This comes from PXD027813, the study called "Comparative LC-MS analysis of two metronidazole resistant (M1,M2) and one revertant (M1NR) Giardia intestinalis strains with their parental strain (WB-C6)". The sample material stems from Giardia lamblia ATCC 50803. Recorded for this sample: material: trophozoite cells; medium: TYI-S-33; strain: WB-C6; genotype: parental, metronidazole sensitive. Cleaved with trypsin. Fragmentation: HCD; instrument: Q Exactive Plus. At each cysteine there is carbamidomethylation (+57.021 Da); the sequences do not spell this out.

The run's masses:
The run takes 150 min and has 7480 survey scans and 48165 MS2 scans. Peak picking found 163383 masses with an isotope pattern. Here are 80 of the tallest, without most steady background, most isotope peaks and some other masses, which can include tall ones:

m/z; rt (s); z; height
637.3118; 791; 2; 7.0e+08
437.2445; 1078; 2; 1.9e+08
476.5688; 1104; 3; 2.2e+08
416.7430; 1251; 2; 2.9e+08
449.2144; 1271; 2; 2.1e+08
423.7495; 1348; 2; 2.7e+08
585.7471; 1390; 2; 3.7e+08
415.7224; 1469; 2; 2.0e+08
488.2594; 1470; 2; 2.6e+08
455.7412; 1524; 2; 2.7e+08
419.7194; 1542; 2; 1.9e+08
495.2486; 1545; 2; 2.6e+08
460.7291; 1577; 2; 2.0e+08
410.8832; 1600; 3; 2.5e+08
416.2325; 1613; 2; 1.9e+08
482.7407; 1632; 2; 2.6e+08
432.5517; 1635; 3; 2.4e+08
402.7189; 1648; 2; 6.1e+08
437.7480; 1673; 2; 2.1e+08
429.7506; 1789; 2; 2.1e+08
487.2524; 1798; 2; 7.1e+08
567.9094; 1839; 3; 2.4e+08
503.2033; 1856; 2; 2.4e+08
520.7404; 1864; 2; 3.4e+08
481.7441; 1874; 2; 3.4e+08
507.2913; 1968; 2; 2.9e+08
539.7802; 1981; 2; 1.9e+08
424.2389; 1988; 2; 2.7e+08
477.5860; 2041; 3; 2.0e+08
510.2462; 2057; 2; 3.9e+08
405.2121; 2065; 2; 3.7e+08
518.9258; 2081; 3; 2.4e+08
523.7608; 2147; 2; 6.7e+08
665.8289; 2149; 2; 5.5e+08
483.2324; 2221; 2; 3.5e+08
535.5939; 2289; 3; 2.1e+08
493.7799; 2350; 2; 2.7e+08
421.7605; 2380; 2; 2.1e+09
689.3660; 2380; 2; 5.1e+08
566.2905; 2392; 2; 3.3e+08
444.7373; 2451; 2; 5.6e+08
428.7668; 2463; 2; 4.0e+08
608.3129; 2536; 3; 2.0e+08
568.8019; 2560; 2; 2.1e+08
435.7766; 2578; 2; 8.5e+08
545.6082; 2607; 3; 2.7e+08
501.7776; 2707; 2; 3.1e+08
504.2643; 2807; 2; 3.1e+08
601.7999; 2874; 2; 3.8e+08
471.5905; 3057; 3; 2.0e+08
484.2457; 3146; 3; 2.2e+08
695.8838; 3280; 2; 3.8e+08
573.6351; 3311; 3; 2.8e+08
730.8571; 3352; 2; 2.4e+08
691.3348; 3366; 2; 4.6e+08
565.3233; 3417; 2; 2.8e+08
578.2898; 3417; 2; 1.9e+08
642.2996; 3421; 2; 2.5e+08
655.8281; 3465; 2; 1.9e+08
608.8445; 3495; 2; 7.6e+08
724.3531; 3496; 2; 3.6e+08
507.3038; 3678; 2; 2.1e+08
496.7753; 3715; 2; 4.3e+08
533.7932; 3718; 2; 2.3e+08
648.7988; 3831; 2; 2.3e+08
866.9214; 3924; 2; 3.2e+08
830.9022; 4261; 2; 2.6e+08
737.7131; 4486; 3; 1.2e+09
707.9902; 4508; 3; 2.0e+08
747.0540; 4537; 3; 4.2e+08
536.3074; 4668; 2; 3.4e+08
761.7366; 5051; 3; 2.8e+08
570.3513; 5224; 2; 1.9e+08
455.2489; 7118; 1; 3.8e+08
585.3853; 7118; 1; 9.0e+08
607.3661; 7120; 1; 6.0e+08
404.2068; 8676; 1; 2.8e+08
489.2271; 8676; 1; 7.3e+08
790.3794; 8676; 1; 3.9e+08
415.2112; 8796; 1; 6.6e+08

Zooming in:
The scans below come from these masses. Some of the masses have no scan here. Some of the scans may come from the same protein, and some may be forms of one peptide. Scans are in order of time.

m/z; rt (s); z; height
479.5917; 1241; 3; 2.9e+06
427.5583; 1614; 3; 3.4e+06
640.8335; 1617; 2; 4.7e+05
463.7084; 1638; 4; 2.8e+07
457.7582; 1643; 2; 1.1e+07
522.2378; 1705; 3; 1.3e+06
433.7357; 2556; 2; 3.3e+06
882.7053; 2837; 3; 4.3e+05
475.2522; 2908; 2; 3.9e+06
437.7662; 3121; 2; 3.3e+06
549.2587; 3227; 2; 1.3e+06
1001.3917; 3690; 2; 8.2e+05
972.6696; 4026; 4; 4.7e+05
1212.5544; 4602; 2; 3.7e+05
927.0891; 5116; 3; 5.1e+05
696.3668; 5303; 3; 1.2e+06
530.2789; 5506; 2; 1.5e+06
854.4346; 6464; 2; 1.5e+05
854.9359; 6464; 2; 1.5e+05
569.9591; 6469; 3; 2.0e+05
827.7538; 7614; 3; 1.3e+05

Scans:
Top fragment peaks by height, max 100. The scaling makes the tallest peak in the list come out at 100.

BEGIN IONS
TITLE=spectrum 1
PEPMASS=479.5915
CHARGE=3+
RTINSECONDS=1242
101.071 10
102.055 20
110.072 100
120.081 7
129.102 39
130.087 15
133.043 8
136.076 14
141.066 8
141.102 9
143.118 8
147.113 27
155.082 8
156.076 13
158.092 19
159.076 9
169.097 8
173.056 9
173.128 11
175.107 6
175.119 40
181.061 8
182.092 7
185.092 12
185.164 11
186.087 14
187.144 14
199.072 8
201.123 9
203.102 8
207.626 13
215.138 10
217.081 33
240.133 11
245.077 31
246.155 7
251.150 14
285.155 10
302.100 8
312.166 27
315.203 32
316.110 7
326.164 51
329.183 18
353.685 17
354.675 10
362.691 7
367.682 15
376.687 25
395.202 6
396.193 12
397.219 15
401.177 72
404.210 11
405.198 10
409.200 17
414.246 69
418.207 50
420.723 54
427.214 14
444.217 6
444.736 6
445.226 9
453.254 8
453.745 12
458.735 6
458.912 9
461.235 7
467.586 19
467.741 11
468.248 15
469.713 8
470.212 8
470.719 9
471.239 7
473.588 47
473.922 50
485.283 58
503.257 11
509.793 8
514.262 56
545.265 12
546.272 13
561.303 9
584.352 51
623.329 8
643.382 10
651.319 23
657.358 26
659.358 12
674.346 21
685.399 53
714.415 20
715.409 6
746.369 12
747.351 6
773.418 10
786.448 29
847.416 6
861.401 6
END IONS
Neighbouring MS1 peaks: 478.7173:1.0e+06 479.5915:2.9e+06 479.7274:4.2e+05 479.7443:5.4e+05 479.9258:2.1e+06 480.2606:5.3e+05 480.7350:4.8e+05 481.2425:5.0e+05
Labelled peaks: 175.119 = y1 +R, 246.155 = y2 +A, 414.246 = y4 +PA, 207.626 = y4++, 485.283 = y5 +A, 584.352 = y6 +V, 685.399 = y7 +T, 786.448 = y8 +T, 401.177 = b3 +RED, 514.262 = b4 +L, 651.319 = b5 +H, 326.164 = b5++, 376.687 = b6++ +T, 427.214 = b7++ +T, 158.092 = y1-NH3, 397.219 = y4-NH3, 453.254 = y9-H2O++, 453.745 = y9-NH3++, 509.793 = y10-H2O++, 367.682 = b6-H2O++, 418.207 = b7-H2O++, 467.741 = b8-H2O++, 503.257 = b9-H2O++, 623.329 = a5, 473.588 = p-H2O+++, 141.102 = int AP-CO, 169.097 = int AP, 173.128 = int TV-CO, 175.107 = int TT-CO, 185.092 = int TT-H2O, 201.123 = int TV, 203.102 = int TT, 217.081 = int ED-CO, 240.133 = int APA, 245.077 = int ED, 251.150 = int LH, 102.055 = Imm-E, 110.072 = Imm-H, 473.922 = p-H2O+++ M+1
Interpretation: REDLHTTVAPAAR 0.99

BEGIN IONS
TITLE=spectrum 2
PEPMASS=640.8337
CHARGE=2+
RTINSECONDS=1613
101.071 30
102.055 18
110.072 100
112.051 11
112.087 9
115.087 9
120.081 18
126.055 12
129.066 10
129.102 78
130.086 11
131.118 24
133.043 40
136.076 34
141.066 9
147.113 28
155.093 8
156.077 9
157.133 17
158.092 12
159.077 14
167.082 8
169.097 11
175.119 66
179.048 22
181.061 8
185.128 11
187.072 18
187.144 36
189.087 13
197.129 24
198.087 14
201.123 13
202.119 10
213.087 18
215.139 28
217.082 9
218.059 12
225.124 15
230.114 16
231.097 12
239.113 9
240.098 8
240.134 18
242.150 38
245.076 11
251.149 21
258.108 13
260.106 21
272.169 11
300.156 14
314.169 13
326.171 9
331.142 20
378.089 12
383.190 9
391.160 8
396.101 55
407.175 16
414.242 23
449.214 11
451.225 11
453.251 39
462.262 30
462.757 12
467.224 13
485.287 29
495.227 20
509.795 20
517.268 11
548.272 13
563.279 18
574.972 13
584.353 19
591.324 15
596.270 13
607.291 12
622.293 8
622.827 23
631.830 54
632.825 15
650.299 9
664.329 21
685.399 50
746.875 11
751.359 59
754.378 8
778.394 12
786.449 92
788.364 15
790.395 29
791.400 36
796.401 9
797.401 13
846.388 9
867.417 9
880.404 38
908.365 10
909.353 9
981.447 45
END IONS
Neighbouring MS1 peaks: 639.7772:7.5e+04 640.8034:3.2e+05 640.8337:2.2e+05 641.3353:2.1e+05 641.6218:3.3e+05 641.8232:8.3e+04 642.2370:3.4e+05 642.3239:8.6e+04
Compared with scan 1, this peptide measures about 156.10 Da lighter. The peaks in common include scan 1's y1, y4, y5, y6, y7 and y8. Shifted by that mass: scan 1's b3 to 245.076 (b2 here), b5 to 495.227 (b4 here).
Labelled peaks: 175.119 = y1 +R, 414.242 = y4 +PAA, 485.287 = y5 +A, 584.353 = y6 +V, 685.399 = y7 +T, 786.449 = y8 +T, 462.262 = y9++ +H, 245.076 = b2 +ED, 495.227 = b4 +LH, 596.270 = b5 +T, 867.417 = b8 +TVA, 158.092 = y1-NH3, 453.251 = y9-H2O++, 509.795 = y10-H2O++, 102.055 = a1, 217.082 = a2, 467.224 = a4, 631.830 = p-H2O++, 240.134 = int APA, 110.072 = Imm-H, 112.087 = Imm-R-NH3
Interpretation: EDLHTTVAPAAR 0.99

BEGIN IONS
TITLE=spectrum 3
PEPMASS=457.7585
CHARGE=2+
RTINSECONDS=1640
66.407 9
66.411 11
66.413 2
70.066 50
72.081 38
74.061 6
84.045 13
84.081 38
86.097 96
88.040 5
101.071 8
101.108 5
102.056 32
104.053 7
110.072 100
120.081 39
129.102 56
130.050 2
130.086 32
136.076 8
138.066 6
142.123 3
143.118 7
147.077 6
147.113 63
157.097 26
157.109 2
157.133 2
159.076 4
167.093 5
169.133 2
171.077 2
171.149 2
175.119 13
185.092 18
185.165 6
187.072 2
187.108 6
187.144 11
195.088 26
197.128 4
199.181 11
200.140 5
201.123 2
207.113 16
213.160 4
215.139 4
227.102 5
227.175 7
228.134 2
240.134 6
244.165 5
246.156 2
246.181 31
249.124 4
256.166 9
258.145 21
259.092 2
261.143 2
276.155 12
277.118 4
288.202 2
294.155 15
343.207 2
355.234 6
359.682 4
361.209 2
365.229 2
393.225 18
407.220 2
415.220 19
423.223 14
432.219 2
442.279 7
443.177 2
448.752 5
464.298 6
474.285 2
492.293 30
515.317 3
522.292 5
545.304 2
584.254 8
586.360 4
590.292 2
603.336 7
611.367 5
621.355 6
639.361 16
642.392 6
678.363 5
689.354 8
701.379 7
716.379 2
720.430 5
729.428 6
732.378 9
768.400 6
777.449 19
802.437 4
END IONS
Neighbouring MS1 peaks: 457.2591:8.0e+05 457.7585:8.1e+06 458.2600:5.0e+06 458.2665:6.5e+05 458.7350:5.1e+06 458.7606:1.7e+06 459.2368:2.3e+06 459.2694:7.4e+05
Labelled peaks: 147.113 = y1 +K, 276.155 = y2 +E, 423.223 = y3 +F, 522.292 = y4 +V, 621.355 = y5 +V, 720.430 = y6 +V, 777.449 = y7 +G, 195.088 = b2 +HG, 294.155 = b3 +V, 393.225 = b4 +V, 492.293 = b5 +V, 639.361 = b6 +F, 768.400 = b7 +E, 129.102 = y1-H2O, 130.086 = y1-NH3, 258.145 = y2-H2O, 474.285 = b5-H2O, 167.093 = a2, 365.229 = a4, 464.298 = a5, 611.367 = a6, 448.752 = p-H2O++, 256.166 = int GVV, 355.234 = int GVVV, 72.081 = Imm-V, 84.045 = Imm-E-H2O, 84.081 = Imm-K-NH3, 101.108 = Imm-K, 102.056 = Imm-E, 110.072 = Imm-H, 120.081 = Imm-F
Interpretation: HGVVVFEK 0.99
Probably mixed in: SPEEIDVK, 2+, precursor 458.73. Ions: 185.092 = b2, 246.181 = y2, 361.209 = y3, 443.177 = b4, 603.336 = y5, 732.378 = y6

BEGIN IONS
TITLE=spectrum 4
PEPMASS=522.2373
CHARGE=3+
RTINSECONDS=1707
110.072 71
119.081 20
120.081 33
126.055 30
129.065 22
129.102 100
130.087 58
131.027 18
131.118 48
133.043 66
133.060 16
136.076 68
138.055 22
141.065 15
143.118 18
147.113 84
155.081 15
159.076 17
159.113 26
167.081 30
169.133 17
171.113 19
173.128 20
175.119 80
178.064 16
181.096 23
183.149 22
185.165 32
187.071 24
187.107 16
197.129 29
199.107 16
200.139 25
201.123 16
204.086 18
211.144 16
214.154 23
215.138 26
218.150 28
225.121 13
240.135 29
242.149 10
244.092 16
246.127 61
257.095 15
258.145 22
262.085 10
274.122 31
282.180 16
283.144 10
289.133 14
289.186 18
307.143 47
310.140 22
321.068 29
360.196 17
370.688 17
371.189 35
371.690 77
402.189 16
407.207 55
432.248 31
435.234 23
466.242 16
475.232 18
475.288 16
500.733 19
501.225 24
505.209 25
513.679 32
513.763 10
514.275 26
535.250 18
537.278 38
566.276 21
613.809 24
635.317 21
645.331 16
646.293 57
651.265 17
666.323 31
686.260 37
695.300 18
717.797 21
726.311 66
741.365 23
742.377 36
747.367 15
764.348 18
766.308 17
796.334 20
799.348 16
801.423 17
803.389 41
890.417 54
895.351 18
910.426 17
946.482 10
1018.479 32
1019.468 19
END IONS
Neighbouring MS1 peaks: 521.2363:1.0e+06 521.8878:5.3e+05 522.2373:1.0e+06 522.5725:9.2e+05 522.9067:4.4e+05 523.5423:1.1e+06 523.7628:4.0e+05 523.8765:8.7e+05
Labelled peaks: 175.119 = y1 +R, 466.242 = y3 +YQ, 537.278 = y4 +A, 666.323 = y5 +E, 803.389 = y6 +H, 402.189 = y6++, 890.417 = y7 +S, 1018.479 = y8 +Q, 566.276 = y9++ +I, 646.293 = y10++ +C, 726.311 = y11++ +C, 274.122 = b2 +IC, 500.733 = y8-H2O++, 501.225 = y8-NH3++, 717.797 = y11-NH3++, 246.127 = a2, 110.072 = Imm-H, 133.043 = Imm-C(cam), 136.076 = Imm-Y
Interpretation: ICCIQSHEAYQR 0.99

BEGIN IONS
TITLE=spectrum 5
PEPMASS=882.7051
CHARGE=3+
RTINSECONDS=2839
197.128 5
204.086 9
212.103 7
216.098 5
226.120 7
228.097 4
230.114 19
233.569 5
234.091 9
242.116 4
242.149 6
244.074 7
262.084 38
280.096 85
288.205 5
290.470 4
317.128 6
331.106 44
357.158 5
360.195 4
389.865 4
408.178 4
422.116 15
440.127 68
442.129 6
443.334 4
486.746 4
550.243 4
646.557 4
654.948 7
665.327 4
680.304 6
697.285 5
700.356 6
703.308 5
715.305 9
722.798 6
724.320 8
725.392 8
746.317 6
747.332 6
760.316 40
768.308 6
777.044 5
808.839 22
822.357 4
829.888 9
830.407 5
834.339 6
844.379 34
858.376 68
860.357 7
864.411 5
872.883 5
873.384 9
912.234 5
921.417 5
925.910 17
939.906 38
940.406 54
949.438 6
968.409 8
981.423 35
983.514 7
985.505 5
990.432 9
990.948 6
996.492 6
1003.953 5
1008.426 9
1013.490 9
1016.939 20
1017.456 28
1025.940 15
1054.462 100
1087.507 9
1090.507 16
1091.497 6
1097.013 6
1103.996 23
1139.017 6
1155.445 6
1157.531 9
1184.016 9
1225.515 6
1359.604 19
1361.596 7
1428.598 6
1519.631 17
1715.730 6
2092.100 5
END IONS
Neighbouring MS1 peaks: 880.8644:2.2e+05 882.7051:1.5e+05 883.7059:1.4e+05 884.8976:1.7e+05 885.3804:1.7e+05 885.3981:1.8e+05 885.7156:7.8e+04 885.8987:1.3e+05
Labelled peaks: 280.096 = y2 +TC, 440.127 = y3 +C, 768.308 = y7, 724.320 = b6, 949.438 = b8 +PQ, 1157.531 = b10 +HA, 1359.604 = b12 +SD, 680.304 = b12++, 1519.631 = b13 +C, 760.316 = b13++, 808.839 = b14++ +P, 1715.730 = b15 +V, 858.376 = b15++, 939.906 = b16++ +Y, 990.432 = b17++ +T, 1025.940 = b18++ +A, 1054.462 = b19++ +G, 1103.996 = b20++ +V, 1184.016 = b21++ +C, 262.084 = y2-H2O, 422.116 = y3-H2O, 981.423 = b17-H2O++, 1016.939 = b18-H2O++, 1225.515 = b22-H2O++, 197.128 = int PV, 212.103 = int TAG-H2O, 226.120 = int PQ, 230.114 = int TAG, 317.128 = int GVC, 357.158 = int CPV, 360.195 = int PVY, 940.406 = b16++ M+1
Interpretation: STYSERPQHASDCPVYTAGVCTC 0.99

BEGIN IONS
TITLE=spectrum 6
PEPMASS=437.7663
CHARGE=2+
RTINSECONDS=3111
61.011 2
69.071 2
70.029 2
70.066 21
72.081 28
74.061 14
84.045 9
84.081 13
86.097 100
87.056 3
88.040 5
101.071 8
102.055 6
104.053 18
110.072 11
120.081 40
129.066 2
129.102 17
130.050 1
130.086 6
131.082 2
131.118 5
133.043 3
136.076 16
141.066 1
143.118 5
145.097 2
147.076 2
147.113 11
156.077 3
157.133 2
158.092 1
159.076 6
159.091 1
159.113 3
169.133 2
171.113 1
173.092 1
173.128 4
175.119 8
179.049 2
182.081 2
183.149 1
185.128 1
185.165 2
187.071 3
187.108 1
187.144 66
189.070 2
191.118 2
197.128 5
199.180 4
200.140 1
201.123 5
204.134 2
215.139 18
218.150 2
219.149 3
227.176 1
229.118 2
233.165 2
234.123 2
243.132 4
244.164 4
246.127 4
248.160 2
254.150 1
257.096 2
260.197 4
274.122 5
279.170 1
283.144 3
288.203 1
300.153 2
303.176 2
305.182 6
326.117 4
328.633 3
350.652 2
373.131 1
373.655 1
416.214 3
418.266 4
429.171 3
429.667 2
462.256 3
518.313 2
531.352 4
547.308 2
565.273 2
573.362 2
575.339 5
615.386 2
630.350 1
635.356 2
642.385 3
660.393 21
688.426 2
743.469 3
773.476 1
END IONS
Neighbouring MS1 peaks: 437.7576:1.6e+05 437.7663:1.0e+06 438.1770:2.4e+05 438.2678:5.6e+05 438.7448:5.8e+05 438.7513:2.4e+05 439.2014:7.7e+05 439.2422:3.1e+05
Labelled peaks: 147.113 = y1 +K, 248.160 = y2 +T, 305.182 = y3 +G, 418.266 = y4 +L, 531.352 = y5 +L, 660.393 = y6 +E, 773.476 = y7 +L, 215.139 = b2 +TL, 129.102 = y1-H2O, 130.086 = y1-NH3, 201.123 = y4-NH3++, 642.385 = y6-H2O, 197.128 = b2-H2O, 74.061 = a1, 187.144 = a2, 131.082 = int GT-CO, 141.066 = int GT-H2O, 143.118 = int LG-CO, 159.076 = int GT, 171.113 = int LG, 199.180 = int LL-CO, 227.176 = int LL, 243.132 = int LE, 84.045 = Imm-E-H2O, 84.081 = Imm-K-NH3, 86.097 = Imm-L/I, 102.055 = Imm-E
Interpretation: TLELLGTK 0.99

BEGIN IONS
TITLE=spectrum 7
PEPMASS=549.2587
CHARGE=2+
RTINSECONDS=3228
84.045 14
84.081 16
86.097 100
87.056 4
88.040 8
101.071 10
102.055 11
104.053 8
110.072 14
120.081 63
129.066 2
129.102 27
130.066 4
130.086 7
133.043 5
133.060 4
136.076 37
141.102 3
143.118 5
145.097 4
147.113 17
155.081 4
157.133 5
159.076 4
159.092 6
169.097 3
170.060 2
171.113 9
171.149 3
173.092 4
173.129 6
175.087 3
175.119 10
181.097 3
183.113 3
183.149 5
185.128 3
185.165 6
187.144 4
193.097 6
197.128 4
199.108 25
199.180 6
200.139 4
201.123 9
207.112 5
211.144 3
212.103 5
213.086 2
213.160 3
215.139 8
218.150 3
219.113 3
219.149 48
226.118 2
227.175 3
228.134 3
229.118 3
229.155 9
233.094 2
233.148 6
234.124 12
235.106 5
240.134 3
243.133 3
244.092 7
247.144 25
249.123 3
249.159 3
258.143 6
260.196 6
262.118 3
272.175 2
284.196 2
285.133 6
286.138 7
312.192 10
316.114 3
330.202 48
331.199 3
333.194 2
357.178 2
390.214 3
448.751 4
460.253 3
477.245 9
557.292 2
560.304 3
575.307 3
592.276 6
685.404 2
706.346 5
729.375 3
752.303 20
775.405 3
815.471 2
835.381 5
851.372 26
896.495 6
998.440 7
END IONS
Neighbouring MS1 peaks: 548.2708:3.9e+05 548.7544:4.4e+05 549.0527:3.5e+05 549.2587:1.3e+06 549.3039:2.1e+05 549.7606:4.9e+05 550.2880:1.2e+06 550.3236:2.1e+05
Labelled peaks: 147.113 = y1 +K, 333.194 = y2 +W, 390.214 = y3 +G, 477.245 = y4 +S, 592.276 = y5 +D, 752.303 = y6 +C, 851.372 = y7 +V, 998.440 = y8 +F, 247.144 = b2 +VF, 129.102 = y1-H2O, 130.086 = y1-NH3, 219.149 = a2, 84.081 = Imm-K-NH3, 88.040 = Imm-D, 120.081 = Imm-F, 133.043 = Imm-C(cam), 159.092 = Imm-W
Interpretation: VFVCDSGWK 0.99

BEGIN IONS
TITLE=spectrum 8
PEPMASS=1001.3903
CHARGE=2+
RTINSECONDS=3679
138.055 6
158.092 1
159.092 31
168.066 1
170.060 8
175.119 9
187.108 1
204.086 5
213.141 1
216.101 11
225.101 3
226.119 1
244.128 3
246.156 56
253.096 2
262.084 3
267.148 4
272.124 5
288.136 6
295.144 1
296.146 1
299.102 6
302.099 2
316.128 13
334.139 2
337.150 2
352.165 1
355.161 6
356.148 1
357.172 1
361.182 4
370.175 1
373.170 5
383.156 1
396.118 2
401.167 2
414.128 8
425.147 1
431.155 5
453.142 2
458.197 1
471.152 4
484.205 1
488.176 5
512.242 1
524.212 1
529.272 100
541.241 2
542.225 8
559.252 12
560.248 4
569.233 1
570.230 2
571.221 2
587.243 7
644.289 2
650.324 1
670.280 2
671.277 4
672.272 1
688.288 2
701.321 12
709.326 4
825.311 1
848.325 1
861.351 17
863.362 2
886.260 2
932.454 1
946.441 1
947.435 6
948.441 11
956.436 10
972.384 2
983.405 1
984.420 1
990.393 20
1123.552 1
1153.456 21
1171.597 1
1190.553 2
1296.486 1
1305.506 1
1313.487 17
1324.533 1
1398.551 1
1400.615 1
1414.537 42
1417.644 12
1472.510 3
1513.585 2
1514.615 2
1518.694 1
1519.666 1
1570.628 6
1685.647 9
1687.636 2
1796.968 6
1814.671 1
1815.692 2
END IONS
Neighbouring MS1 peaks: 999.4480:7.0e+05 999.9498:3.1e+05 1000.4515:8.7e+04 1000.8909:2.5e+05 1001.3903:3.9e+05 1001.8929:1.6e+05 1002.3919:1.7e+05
Labelled peaks: 175.119 = y1 +R, 246.156 = y2 +A, 361.182 = y3 +D, 529.272 = y5 +PA, 701.321 = y7 +GD, 861.351 = y8 +C, 990.393 = y9 +E, 1153.456 = y10 +Y, 1313.487 = y11 +C, 1414.537 = y12 +T, 1513.585 = y13 +V, 1570.628 = y14 +G, 1685.647 = y15 +D, 1814.671 = y16 +E, 316.128 = b2 +WE, 431.155 = b3 +D, 488.176 = b4 +G, 587.243 = b5 +V, 688.288 = b6 +T, 848.325 = b7 +C, 1472.510 = b12, 158.092 = y1-NH3, 512.242 = y5-NH3, 972.384 = y9-H2O, 569.233 = b5-H2O, 670.280 = b6-H2O, 288.136 = a2, 559.252 = a5, 262.084 = int TC, 272.124 = int DGV, 302.099 = int EDG, 355.161 = int PADA, 373.170 = int DGVT, 401.167 = int EDGV, 425.147 = int TCY, 453.142 = int CYE, 159.092 = Imm-W, 671.277 = b6-H2O M+1
Interpretation: WEDGVTCYECGDPADAR via the M+1 peak 0.99

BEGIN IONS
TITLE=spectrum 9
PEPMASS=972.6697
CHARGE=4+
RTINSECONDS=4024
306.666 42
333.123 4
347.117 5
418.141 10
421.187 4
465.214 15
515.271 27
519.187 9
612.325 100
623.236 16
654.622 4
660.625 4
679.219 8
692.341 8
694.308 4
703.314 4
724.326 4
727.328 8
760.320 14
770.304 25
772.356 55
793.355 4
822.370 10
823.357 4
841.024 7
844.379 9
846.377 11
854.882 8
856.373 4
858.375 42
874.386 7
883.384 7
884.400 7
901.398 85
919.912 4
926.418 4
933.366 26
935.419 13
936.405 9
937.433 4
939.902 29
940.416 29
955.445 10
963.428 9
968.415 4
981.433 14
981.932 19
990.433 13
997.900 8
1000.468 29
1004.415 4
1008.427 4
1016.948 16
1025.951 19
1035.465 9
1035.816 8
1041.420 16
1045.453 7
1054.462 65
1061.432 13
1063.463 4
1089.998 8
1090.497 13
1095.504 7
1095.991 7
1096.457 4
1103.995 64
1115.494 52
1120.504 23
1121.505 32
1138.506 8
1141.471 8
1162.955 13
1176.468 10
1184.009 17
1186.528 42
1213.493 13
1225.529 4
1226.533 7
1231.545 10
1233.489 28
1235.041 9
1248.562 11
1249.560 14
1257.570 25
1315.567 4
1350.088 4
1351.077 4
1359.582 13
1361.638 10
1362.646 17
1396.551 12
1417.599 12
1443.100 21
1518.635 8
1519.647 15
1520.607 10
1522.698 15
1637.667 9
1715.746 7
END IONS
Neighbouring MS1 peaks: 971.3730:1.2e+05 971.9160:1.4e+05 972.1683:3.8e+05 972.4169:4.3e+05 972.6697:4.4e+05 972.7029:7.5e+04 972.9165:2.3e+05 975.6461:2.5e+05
Labelled peaks: 515.271 = y4, 612.325 = y5 +P, 306.666 = y5++, 772.356 = y6 +C, 901.398 = y7 +E, 1000.468 = y8 +V, 1115.494 = y9 +D, 1186.528 = y10 +A, 1257.570 = y11 +A, 1417.599 = y12 +C, 1518.635 = y13 +T, 724.326 = b6, 1359.582 = b12, 760.320 = b13++ +C, 1715.746 = b15 +PV, 858.375 = b15++, 939.902 = b16++ +Y, 990.433 = b17++ +T, 660.625 = b17+++, 1025.951 = b18++ +A, 1054.462 = b19++ +G, 703.314 = b19+++, 1103.995 = b20++ +V, 1184.009 = b21++ +C, 823.357 = b22+++ +T, 1443.100 = b26++, 883.384 = y7-H2O, 981.433 = b17-H2O++, 1016.948 = b18-H2O++, 1045.453 = b19-H2O++, 1225.529 = b22-H2O++, 333.123 = int TCA, 418.141 = int CAAD, 981.932 = b17-H2O++ M+1, 1519.647 = y13 M+1
Interpretation: STYSERPQHASDCPVYTAGVCTCAADVECPPGWR via the M+3 peak 0.99

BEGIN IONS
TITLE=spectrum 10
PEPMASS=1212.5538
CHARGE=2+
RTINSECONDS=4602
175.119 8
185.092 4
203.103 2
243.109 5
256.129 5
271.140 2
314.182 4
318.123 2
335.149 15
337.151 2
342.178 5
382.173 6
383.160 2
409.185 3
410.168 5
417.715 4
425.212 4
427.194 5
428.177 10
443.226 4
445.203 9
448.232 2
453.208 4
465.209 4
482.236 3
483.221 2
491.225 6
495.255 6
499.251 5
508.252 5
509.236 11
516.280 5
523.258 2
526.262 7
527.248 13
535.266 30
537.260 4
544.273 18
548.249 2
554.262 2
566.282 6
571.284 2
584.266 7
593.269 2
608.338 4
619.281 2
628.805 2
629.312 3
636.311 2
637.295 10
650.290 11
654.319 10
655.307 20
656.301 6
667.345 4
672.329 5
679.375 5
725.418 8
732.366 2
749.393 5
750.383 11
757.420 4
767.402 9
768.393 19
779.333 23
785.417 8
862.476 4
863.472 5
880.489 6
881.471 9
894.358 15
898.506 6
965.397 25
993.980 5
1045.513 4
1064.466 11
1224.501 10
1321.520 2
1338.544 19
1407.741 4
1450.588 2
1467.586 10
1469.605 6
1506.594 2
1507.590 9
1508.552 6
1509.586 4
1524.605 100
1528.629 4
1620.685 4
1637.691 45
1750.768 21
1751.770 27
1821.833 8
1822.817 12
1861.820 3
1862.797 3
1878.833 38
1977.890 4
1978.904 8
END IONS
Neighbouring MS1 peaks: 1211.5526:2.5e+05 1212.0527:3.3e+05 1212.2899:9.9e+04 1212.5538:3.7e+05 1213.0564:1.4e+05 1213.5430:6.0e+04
Labelled peaks: 175.119 = y1 +R, 335.149 = y2 +C, 448.232 = y3 +I, 535.266 = y4 +S, 650.290 = y5 +D, 779.333 = y6 +E, 894.358 = y7 +D, 965.397 = y8 +A, 1064.466 = y9 +V, 1224.501 = y10 +C, 1338.544 = y11 +N, 1467.586 = y12 +E, 1524.605 = y13 +G, 1637.691 = y14 +I, 1750.768 = y15 +L, 1821.833 = y16 +A, 1878.833 = y17 +G, 1977.890 = y18 +V, 203.103 = b2 +TT, 445.203 = b5 +AGN, 544.273 = b6 +V, 672.329 = b8 +GA, 785.417 = b9 +L, 898.506 = b10 +I, 318.123 = y2-NH3, 1321.520 = y11-NH3, 1506.594 = y13-H2O, 1507.590 = y13-NH3, 1620.685 = y14-NH3, 1861.820 = y17-NH3, 185.092 = b2-H2O, 256.129 = b3-H2O, 427.194 = b5-H2O, 428.177 = b5-NH3, 526.262 = b6-H2O, 527.248 = b6-NH3, 584.266 = b7-NH3, 654.319 = b8-H2O, 655.307 = b8-NH3, 767.402 = b9-H2O, 768.393 = b9-NH3, 880.489 = b10-H2O, 881.471 = b10-NH3, 516.280 = a6, 757.420 = a9, 243.109 = int AGN, 271.140 = int GNV, 342.178 = int AGNV, 1751.770 = y15 M+1, 1978.904 = y18 M+1
Interpretation: TTAGNVGALIGENCVADEDSICR via the M+2 peak 0.99

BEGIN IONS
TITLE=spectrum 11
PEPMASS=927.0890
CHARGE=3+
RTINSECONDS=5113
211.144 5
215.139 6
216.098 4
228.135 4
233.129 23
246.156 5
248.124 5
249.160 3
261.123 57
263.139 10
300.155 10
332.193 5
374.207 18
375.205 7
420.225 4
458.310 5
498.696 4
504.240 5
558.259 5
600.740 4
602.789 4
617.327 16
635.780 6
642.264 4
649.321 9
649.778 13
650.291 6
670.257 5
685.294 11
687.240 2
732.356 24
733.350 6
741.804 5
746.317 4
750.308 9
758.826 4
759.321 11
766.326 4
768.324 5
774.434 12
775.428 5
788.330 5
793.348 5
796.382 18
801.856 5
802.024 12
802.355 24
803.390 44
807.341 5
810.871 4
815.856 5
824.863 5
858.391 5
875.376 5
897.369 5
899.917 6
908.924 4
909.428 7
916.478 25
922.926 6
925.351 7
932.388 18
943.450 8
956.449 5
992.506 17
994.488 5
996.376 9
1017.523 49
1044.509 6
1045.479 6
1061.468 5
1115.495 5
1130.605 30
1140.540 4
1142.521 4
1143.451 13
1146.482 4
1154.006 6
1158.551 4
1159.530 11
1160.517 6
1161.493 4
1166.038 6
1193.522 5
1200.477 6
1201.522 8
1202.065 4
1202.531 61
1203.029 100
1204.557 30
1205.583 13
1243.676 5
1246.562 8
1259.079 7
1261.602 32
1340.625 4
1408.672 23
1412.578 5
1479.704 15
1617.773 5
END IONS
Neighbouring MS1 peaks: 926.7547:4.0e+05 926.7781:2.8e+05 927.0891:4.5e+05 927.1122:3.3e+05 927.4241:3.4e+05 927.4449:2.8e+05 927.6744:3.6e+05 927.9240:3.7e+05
Labelled peaks: 458.310 = y4, 774.434 = y7 +GCV, 992.506 = y9 +SM, 1204.557 = y11 +PD, 602.789 = y11++, 1261.602 = y12 +G, 1408.672 = y13 +F, 1479.704 = y14 +A, 1154.006 = y21++, 1202.531 = y22++ +P, 802.024 = y22+++, 1259.079 = y23++ +I, 261.123 = b2 +YP, 374.207 = b3 +I, 1161.493 = b10, 649.778 = b11++ +H, 685.294 = b12++ +A, 758.826 = b13++ +F, 1193.522 = y22-H2O++, 750.308 = b13-NH3++, 233.129 = a2, 687.240 = int PGENCE, 759.321 = b13++ M+1, 802.355 = y22+++ M+1, 1203.029 = y22++ M+1
Interpretation: YPIPGENCETHAFGPDSMGCVGLLR via the M+2 peak 0.90

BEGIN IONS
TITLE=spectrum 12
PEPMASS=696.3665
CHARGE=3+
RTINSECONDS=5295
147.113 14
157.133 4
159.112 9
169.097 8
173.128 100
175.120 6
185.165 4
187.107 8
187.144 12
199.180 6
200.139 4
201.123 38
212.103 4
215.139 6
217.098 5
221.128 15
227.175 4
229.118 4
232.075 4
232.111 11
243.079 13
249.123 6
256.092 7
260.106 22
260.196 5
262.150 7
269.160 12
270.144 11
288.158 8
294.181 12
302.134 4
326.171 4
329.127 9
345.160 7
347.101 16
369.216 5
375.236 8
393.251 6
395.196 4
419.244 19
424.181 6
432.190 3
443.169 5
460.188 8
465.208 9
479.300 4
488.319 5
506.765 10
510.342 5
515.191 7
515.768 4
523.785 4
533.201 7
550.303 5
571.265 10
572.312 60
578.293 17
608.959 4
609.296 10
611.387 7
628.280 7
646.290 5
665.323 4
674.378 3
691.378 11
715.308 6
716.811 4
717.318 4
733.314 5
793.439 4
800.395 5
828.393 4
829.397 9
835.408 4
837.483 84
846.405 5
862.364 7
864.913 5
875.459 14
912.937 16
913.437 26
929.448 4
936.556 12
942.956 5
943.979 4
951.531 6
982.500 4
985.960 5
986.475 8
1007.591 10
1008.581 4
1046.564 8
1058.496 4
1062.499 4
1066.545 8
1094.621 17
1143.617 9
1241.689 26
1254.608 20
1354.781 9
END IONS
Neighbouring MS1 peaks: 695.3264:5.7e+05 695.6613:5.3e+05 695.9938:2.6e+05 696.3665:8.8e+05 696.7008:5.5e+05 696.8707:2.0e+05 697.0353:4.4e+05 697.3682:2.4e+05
Labelled peaks: 147.113 = y1 +K, 260.196 = y2 +I, 187.144 = y3++ +I, 510.342 = y4 +H, 611.387 = y5 +T, 837.483 = y7 +PE, 419.244 = y7++, 936.556 = y8 +V, 1007.591 = y9 +A, 1094.621 = y10 +S, 1241.689 = y11 +F, 1354.781 = y12 +I, 943.979 = y17++, 201.123 = b2 +SL, 288.158 = b3 +S, 733.314 = b7, 846.405 = b8 +I, 270.144 = b3-H2O, 369.216 = b4-H2O, 715.308 = b7-H2O, 828.393 = b8-H2O, 1062.499 = b10-H2O, 173.128 = a2, 302.134 = int SVD, 326.171 = int VPE, 345.160 = int CAI, 347.101 = int DCA, 460.188 = int DCAI, 465.208 = int PETH, 578.293 = int PETHI, 691.378 = int PETHII
Interpretation: SLSVDCAIFSAVPETHIIK 0.99

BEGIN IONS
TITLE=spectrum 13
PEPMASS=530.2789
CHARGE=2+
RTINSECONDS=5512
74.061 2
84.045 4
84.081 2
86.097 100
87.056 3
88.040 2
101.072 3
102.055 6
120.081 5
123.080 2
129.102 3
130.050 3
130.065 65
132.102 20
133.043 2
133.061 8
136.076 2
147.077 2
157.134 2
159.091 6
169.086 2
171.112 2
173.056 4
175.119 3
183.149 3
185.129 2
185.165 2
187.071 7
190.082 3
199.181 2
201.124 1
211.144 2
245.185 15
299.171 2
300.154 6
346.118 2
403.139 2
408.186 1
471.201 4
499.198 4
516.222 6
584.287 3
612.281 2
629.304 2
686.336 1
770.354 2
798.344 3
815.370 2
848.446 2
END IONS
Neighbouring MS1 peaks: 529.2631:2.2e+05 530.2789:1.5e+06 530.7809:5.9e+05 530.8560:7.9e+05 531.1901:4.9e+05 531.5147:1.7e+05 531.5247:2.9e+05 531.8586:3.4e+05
Labelled peaks: 132.102 = y1 +L, 245.185 = y2 +L, 171.112 = b2 +LG, 516.222 = b5 +CNA, 629.304 = b6 +I, 815.370 = b8 +GE, 499.198 = b5-NH3, 612.281 = b6-NH3, 798.344 = b8-NH3, 157.134 = int AI-CO, 185.129 = int AI, 187.071 = int GE, 299.171 = int NAI, 300.154 = int IGE, 346.118 = int CNA, 403.139 = int GCNA, 84.045 = Imm-E-H2O, 86.097 = Imm-L/I, 87.056 = Imm-N, 102.055 = Imm-E, 133.043 = Imm-C(cam)
Interpretation: LGCNAIGELL 0.99

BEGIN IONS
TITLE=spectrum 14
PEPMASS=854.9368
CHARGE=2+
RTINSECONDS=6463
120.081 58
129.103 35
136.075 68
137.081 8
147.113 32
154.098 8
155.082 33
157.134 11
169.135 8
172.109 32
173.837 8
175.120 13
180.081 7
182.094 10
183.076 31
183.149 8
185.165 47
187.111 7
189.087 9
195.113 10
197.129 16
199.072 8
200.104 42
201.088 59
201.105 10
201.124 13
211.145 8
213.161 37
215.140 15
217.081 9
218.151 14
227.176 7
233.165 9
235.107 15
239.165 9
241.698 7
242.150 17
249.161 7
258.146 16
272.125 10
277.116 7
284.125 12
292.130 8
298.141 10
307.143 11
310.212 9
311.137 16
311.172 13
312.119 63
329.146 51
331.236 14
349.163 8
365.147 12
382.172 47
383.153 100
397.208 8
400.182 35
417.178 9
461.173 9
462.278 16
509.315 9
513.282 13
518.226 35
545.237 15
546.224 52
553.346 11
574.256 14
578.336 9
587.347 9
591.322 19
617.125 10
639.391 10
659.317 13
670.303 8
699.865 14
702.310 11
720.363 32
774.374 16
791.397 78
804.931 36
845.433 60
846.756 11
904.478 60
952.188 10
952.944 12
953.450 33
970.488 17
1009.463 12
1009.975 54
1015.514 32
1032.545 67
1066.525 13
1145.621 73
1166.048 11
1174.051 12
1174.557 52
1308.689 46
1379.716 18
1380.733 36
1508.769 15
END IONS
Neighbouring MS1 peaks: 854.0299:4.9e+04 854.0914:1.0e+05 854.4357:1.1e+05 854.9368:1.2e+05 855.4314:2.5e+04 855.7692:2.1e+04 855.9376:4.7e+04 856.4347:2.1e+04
Labelled peaks: 147.113 = y1 +K, 218.151 = y2 +A, 331.236 = y3 +L, 462.278 = y4 +M, 591.322 = y5 +E, 720.363 = y6 +E, 791.397 = y7 +A, 904.478 = y8 +I, 1032.545 = y9 +Q, 1145.621 = y10 +I, 1308.689 = y11 +Y, 1379.716 = y12 +A, 1508.769 = y13 +E, 200.104 = b2 +QA, 329.146 = b3 +E, 400.182 = b4 +A, 129.103 = y1-H2O, 201.124 = y2-NH3, 774.374 = y7-NH3, 1015.514 = y9-NH3, 182.094 = b2-H2O, 183.076 = b2-NH3, 311.137 = b3-H2O, 312.119 = b3-NH3, 382.172 = b4-H2O, 383.153 = b4-NH3, 545.237 = b5-H2O, 546.224 = b5-NH3, 970.488 = b9-H2O, 172.109 = a2, 845.433 = p-H2O++, 201.088 = int AE, 235.107 = int AY, 242.150 = int IQ, 272.125 = int AEA, 461.173 = int AEEM, 136.075 = Imm-Y, 137.081 = Imm-Y M+1, 201.105 = b2 M+1
Interpretation: QAEAYIQIAEEMLAK via the M+1 peak 0.99

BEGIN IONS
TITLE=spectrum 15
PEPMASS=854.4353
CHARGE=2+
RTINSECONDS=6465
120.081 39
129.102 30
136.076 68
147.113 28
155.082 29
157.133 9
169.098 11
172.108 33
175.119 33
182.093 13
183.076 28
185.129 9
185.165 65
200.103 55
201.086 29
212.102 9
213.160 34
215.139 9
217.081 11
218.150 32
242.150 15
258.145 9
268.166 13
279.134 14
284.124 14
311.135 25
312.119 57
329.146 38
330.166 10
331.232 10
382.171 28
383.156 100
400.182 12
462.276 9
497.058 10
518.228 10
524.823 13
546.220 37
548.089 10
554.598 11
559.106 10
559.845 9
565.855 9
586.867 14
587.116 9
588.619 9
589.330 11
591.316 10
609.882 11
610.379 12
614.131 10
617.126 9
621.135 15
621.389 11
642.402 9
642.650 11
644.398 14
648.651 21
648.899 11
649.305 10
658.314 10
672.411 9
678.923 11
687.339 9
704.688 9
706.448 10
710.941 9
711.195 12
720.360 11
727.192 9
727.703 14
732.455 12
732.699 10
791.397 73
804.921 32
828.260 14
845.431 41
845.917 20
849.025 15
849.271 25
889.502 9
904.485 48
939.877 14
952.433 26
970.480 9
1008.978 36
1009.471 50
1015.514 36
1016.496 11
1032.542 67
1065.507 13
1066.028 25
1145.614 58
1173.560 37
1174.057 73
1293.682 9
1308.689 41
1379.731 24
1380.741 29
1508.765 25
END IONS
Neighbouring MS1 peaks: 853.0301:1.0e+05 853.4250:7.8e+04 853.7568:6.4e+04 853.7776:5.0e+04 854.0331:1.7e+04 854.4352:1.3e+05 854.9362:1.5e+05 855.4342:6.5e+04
Labelled peaks: 147.113 = y1 +K, 218.150 = y2 +A, 331.232 = y3 +L, 462.276 = y4 +M, 591.316 = y5 +E, 720.360 = y6 +E, 791.397 = y7 +A, 904.485 = y8 +I, 1032.542 = y9 +Q, 1145.614 = y10 +I, 1308.689 = y11 +Y, 1379.731 = y12 +A, 1508.765 = y13 +E, 200.103 = b2 +QA, 329.146 = b3 +E, 400.182 = b4 +A, 129.102 = y1-H2O, 1015.514 = y9-NH3, 182.093 = b2-H2O, 183.076 = b2-NH3, 311.135 = b3-H2O, 312.119 = b3-NH3, 382.171 = b4-H2O, 383.156 = b4-NH3, 546.220 = b5-NH3, 658.314 = b6-H2O, 172.108 = a2, 845.431 = p-H2O++, 845.917 = p-NH3++, 157.133 = int IA-CO, 185.129 = int IA, 201.086 = int AE, 242.150 = int IQ, 136.076 = Imm-Y, 1380.741 = y12 M+1
Interpretation: QAEAYIQIAEEMLAK 0.99

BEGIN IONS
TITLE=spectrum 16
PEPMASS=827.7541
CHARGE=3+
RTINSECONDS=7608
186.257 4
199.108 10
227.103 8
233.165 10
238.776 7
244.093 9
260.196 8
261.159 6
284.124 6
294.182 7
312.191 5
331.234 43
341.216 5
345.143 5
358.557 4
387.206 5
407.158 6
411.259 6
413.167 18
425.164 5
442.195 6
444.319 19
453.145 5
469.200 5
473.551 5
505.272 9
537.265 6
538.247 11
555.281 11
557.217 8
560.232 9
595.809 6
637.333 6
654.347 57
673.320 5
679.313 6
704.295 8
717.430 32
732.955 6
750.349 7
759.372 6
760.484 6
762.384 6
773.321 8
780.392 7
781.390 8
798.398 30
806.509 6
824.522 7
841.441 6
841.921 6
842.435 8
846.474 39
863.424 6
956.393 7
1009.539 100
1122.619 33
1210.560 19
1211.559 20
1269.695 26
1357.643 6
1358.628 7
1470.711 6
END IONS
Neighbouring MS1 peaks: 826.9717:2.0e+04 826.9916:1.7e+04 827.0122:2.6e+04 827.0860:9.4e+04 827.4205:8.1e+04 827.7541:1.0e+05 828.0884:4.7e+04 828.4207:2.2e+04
Labelled peaks: 260.196 = y2 +LK, 331.234 = y3 +A, 444.319 = y4 +L, 717.430 = y6 +CL, 846.474 = y7 +E, 1009.539 = y8 +Y, 505.272 = y8++, 1122.619 = y9 +I, 1269.695 = y10 +F, 841.441 = y14++, 244.093 = b2 +QD, 442.195 = b4 +PT, 555.281 = b5 +L, 654.347 = b6 +V, 798.398 = b8 +GS, 1210.560 = b12, 1357.643 = b13 +F, 1470.711 = b14 +I, 425.164 = b4-NH3, 537.265 = b5-H2O, 538.247 = b5-NH3, 780.392 = b8-H2O, 199.108 = int PT, 227.103 = int PE, 233.165 = int FI-CO, 261.159 = int FI, 284.124 = int PEG, 294.182 = int PTL-H2O, 312.191 = int PTL, 387.206 = int CLL, 411.259 = int PTLV, 413.167 = int PEGE, 453.145 = int YEC, 560.232 = int PEGEF, 673.320 = int PEGEFI, 781.390 = b8-H2O M+1, 1211.559 = b12 M+1
Interpretation: QDPTLVGSPEGEFIYECLLALK via the M+2 peak 0.99

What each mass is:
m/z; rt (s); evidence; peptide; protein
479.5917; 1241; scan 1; REDLHTTVAPAAR; Uncharacterized protein (A8BRD3)
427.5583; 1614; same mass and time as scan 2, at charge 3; EDLHTTVAPAAR; Uncharacterized protein (A8BRD3)
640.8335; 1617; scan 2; EDLHTTVAPAAR; Uncharacterized protein (A8BRD3)
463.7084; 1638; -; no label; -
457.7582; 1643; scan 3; HGVVVFEK; Acyl-CoA synthetase (A8B4I3)
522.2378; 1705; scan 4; ICCIQSHEAYQR; Uncharacterized protein (A8BRD3)
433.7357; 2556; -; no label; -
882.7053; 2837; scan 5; STYSERPQHASDCPVYTAGVCTC; Uncharacterized protein (A8BRD3)
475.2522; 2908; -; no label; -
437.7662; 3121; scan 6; TLELLGTK; Alpha-snap (A8BRX7)
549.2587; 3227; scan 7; VFVCDSGWK; Acyl-CoA synthetase (A8B4I3)
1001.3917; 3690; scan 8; WEDGVTCYECGDPADAR via the M+1 peak; Uncharacterized protein (A8BRD3)
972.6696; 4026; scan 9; STYSERPQHASDCPVYTAGVCTCAADVECPPGWR via the M+3 peak; Uncharacterized protein (A8BRD3)
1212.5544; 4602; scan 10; TTAGNVGALIGENCVADEDSICR via the M+2 peak; Acyl-CoA synthetase (A8B4I3)
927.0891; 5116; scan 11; YPIPGENCETHAFGPDSMGCVGLLR via the M+2 peak; Uncharacterized protein (A8BRD3)
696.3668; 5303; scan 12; SLSVDCAIFSAVPETHIIK; Acyl-CoA synthetase (A8B4I3)
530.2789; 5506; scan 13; LGCNAIGELL; Alpha-snap (A8BRX7)
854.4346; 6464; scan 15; QAEAYIQIAEEMLAK; Alpha-snap (A8BRX7)
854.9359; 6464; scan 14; QAEAYIQIAEEMLAK via the M+1 peak; Alpha-snap (A8BRX7)
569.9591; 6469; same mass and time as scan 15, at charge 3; QAEAYIQIAEEMLAK; Alpha-snap (A8BRX7)
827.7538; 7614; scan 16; QDPTLVGSPEGEFIYECLLALK via the M+2 peak; Alpha-snap (A8BRX7)

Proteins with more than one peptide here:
- Scans 1, 2, 4, 5, 8, 9 and 11: 7 peptides of Uncharacterized protein (GL50803_004692, A8BRD3). These scans cover residues 10-43, 81-105, 115-126, 134-146 and 210-226 of its 239 residues.
- Scans 3, 7, 10 and 12: 4 peptides of Acyl-CoA synthetase (GL50803_0016667, A8B4I3). These scans cover residues 798-839, 855-863 and 874-881 of its 905 residues.
- Scans 6, 13, 14, 15 and 16: 4 peptides of Alpha-snap (GL50803_0016521, A8BRX7). These scans cover residues 6-20, 223-244 and 275-292 of its 292 residues.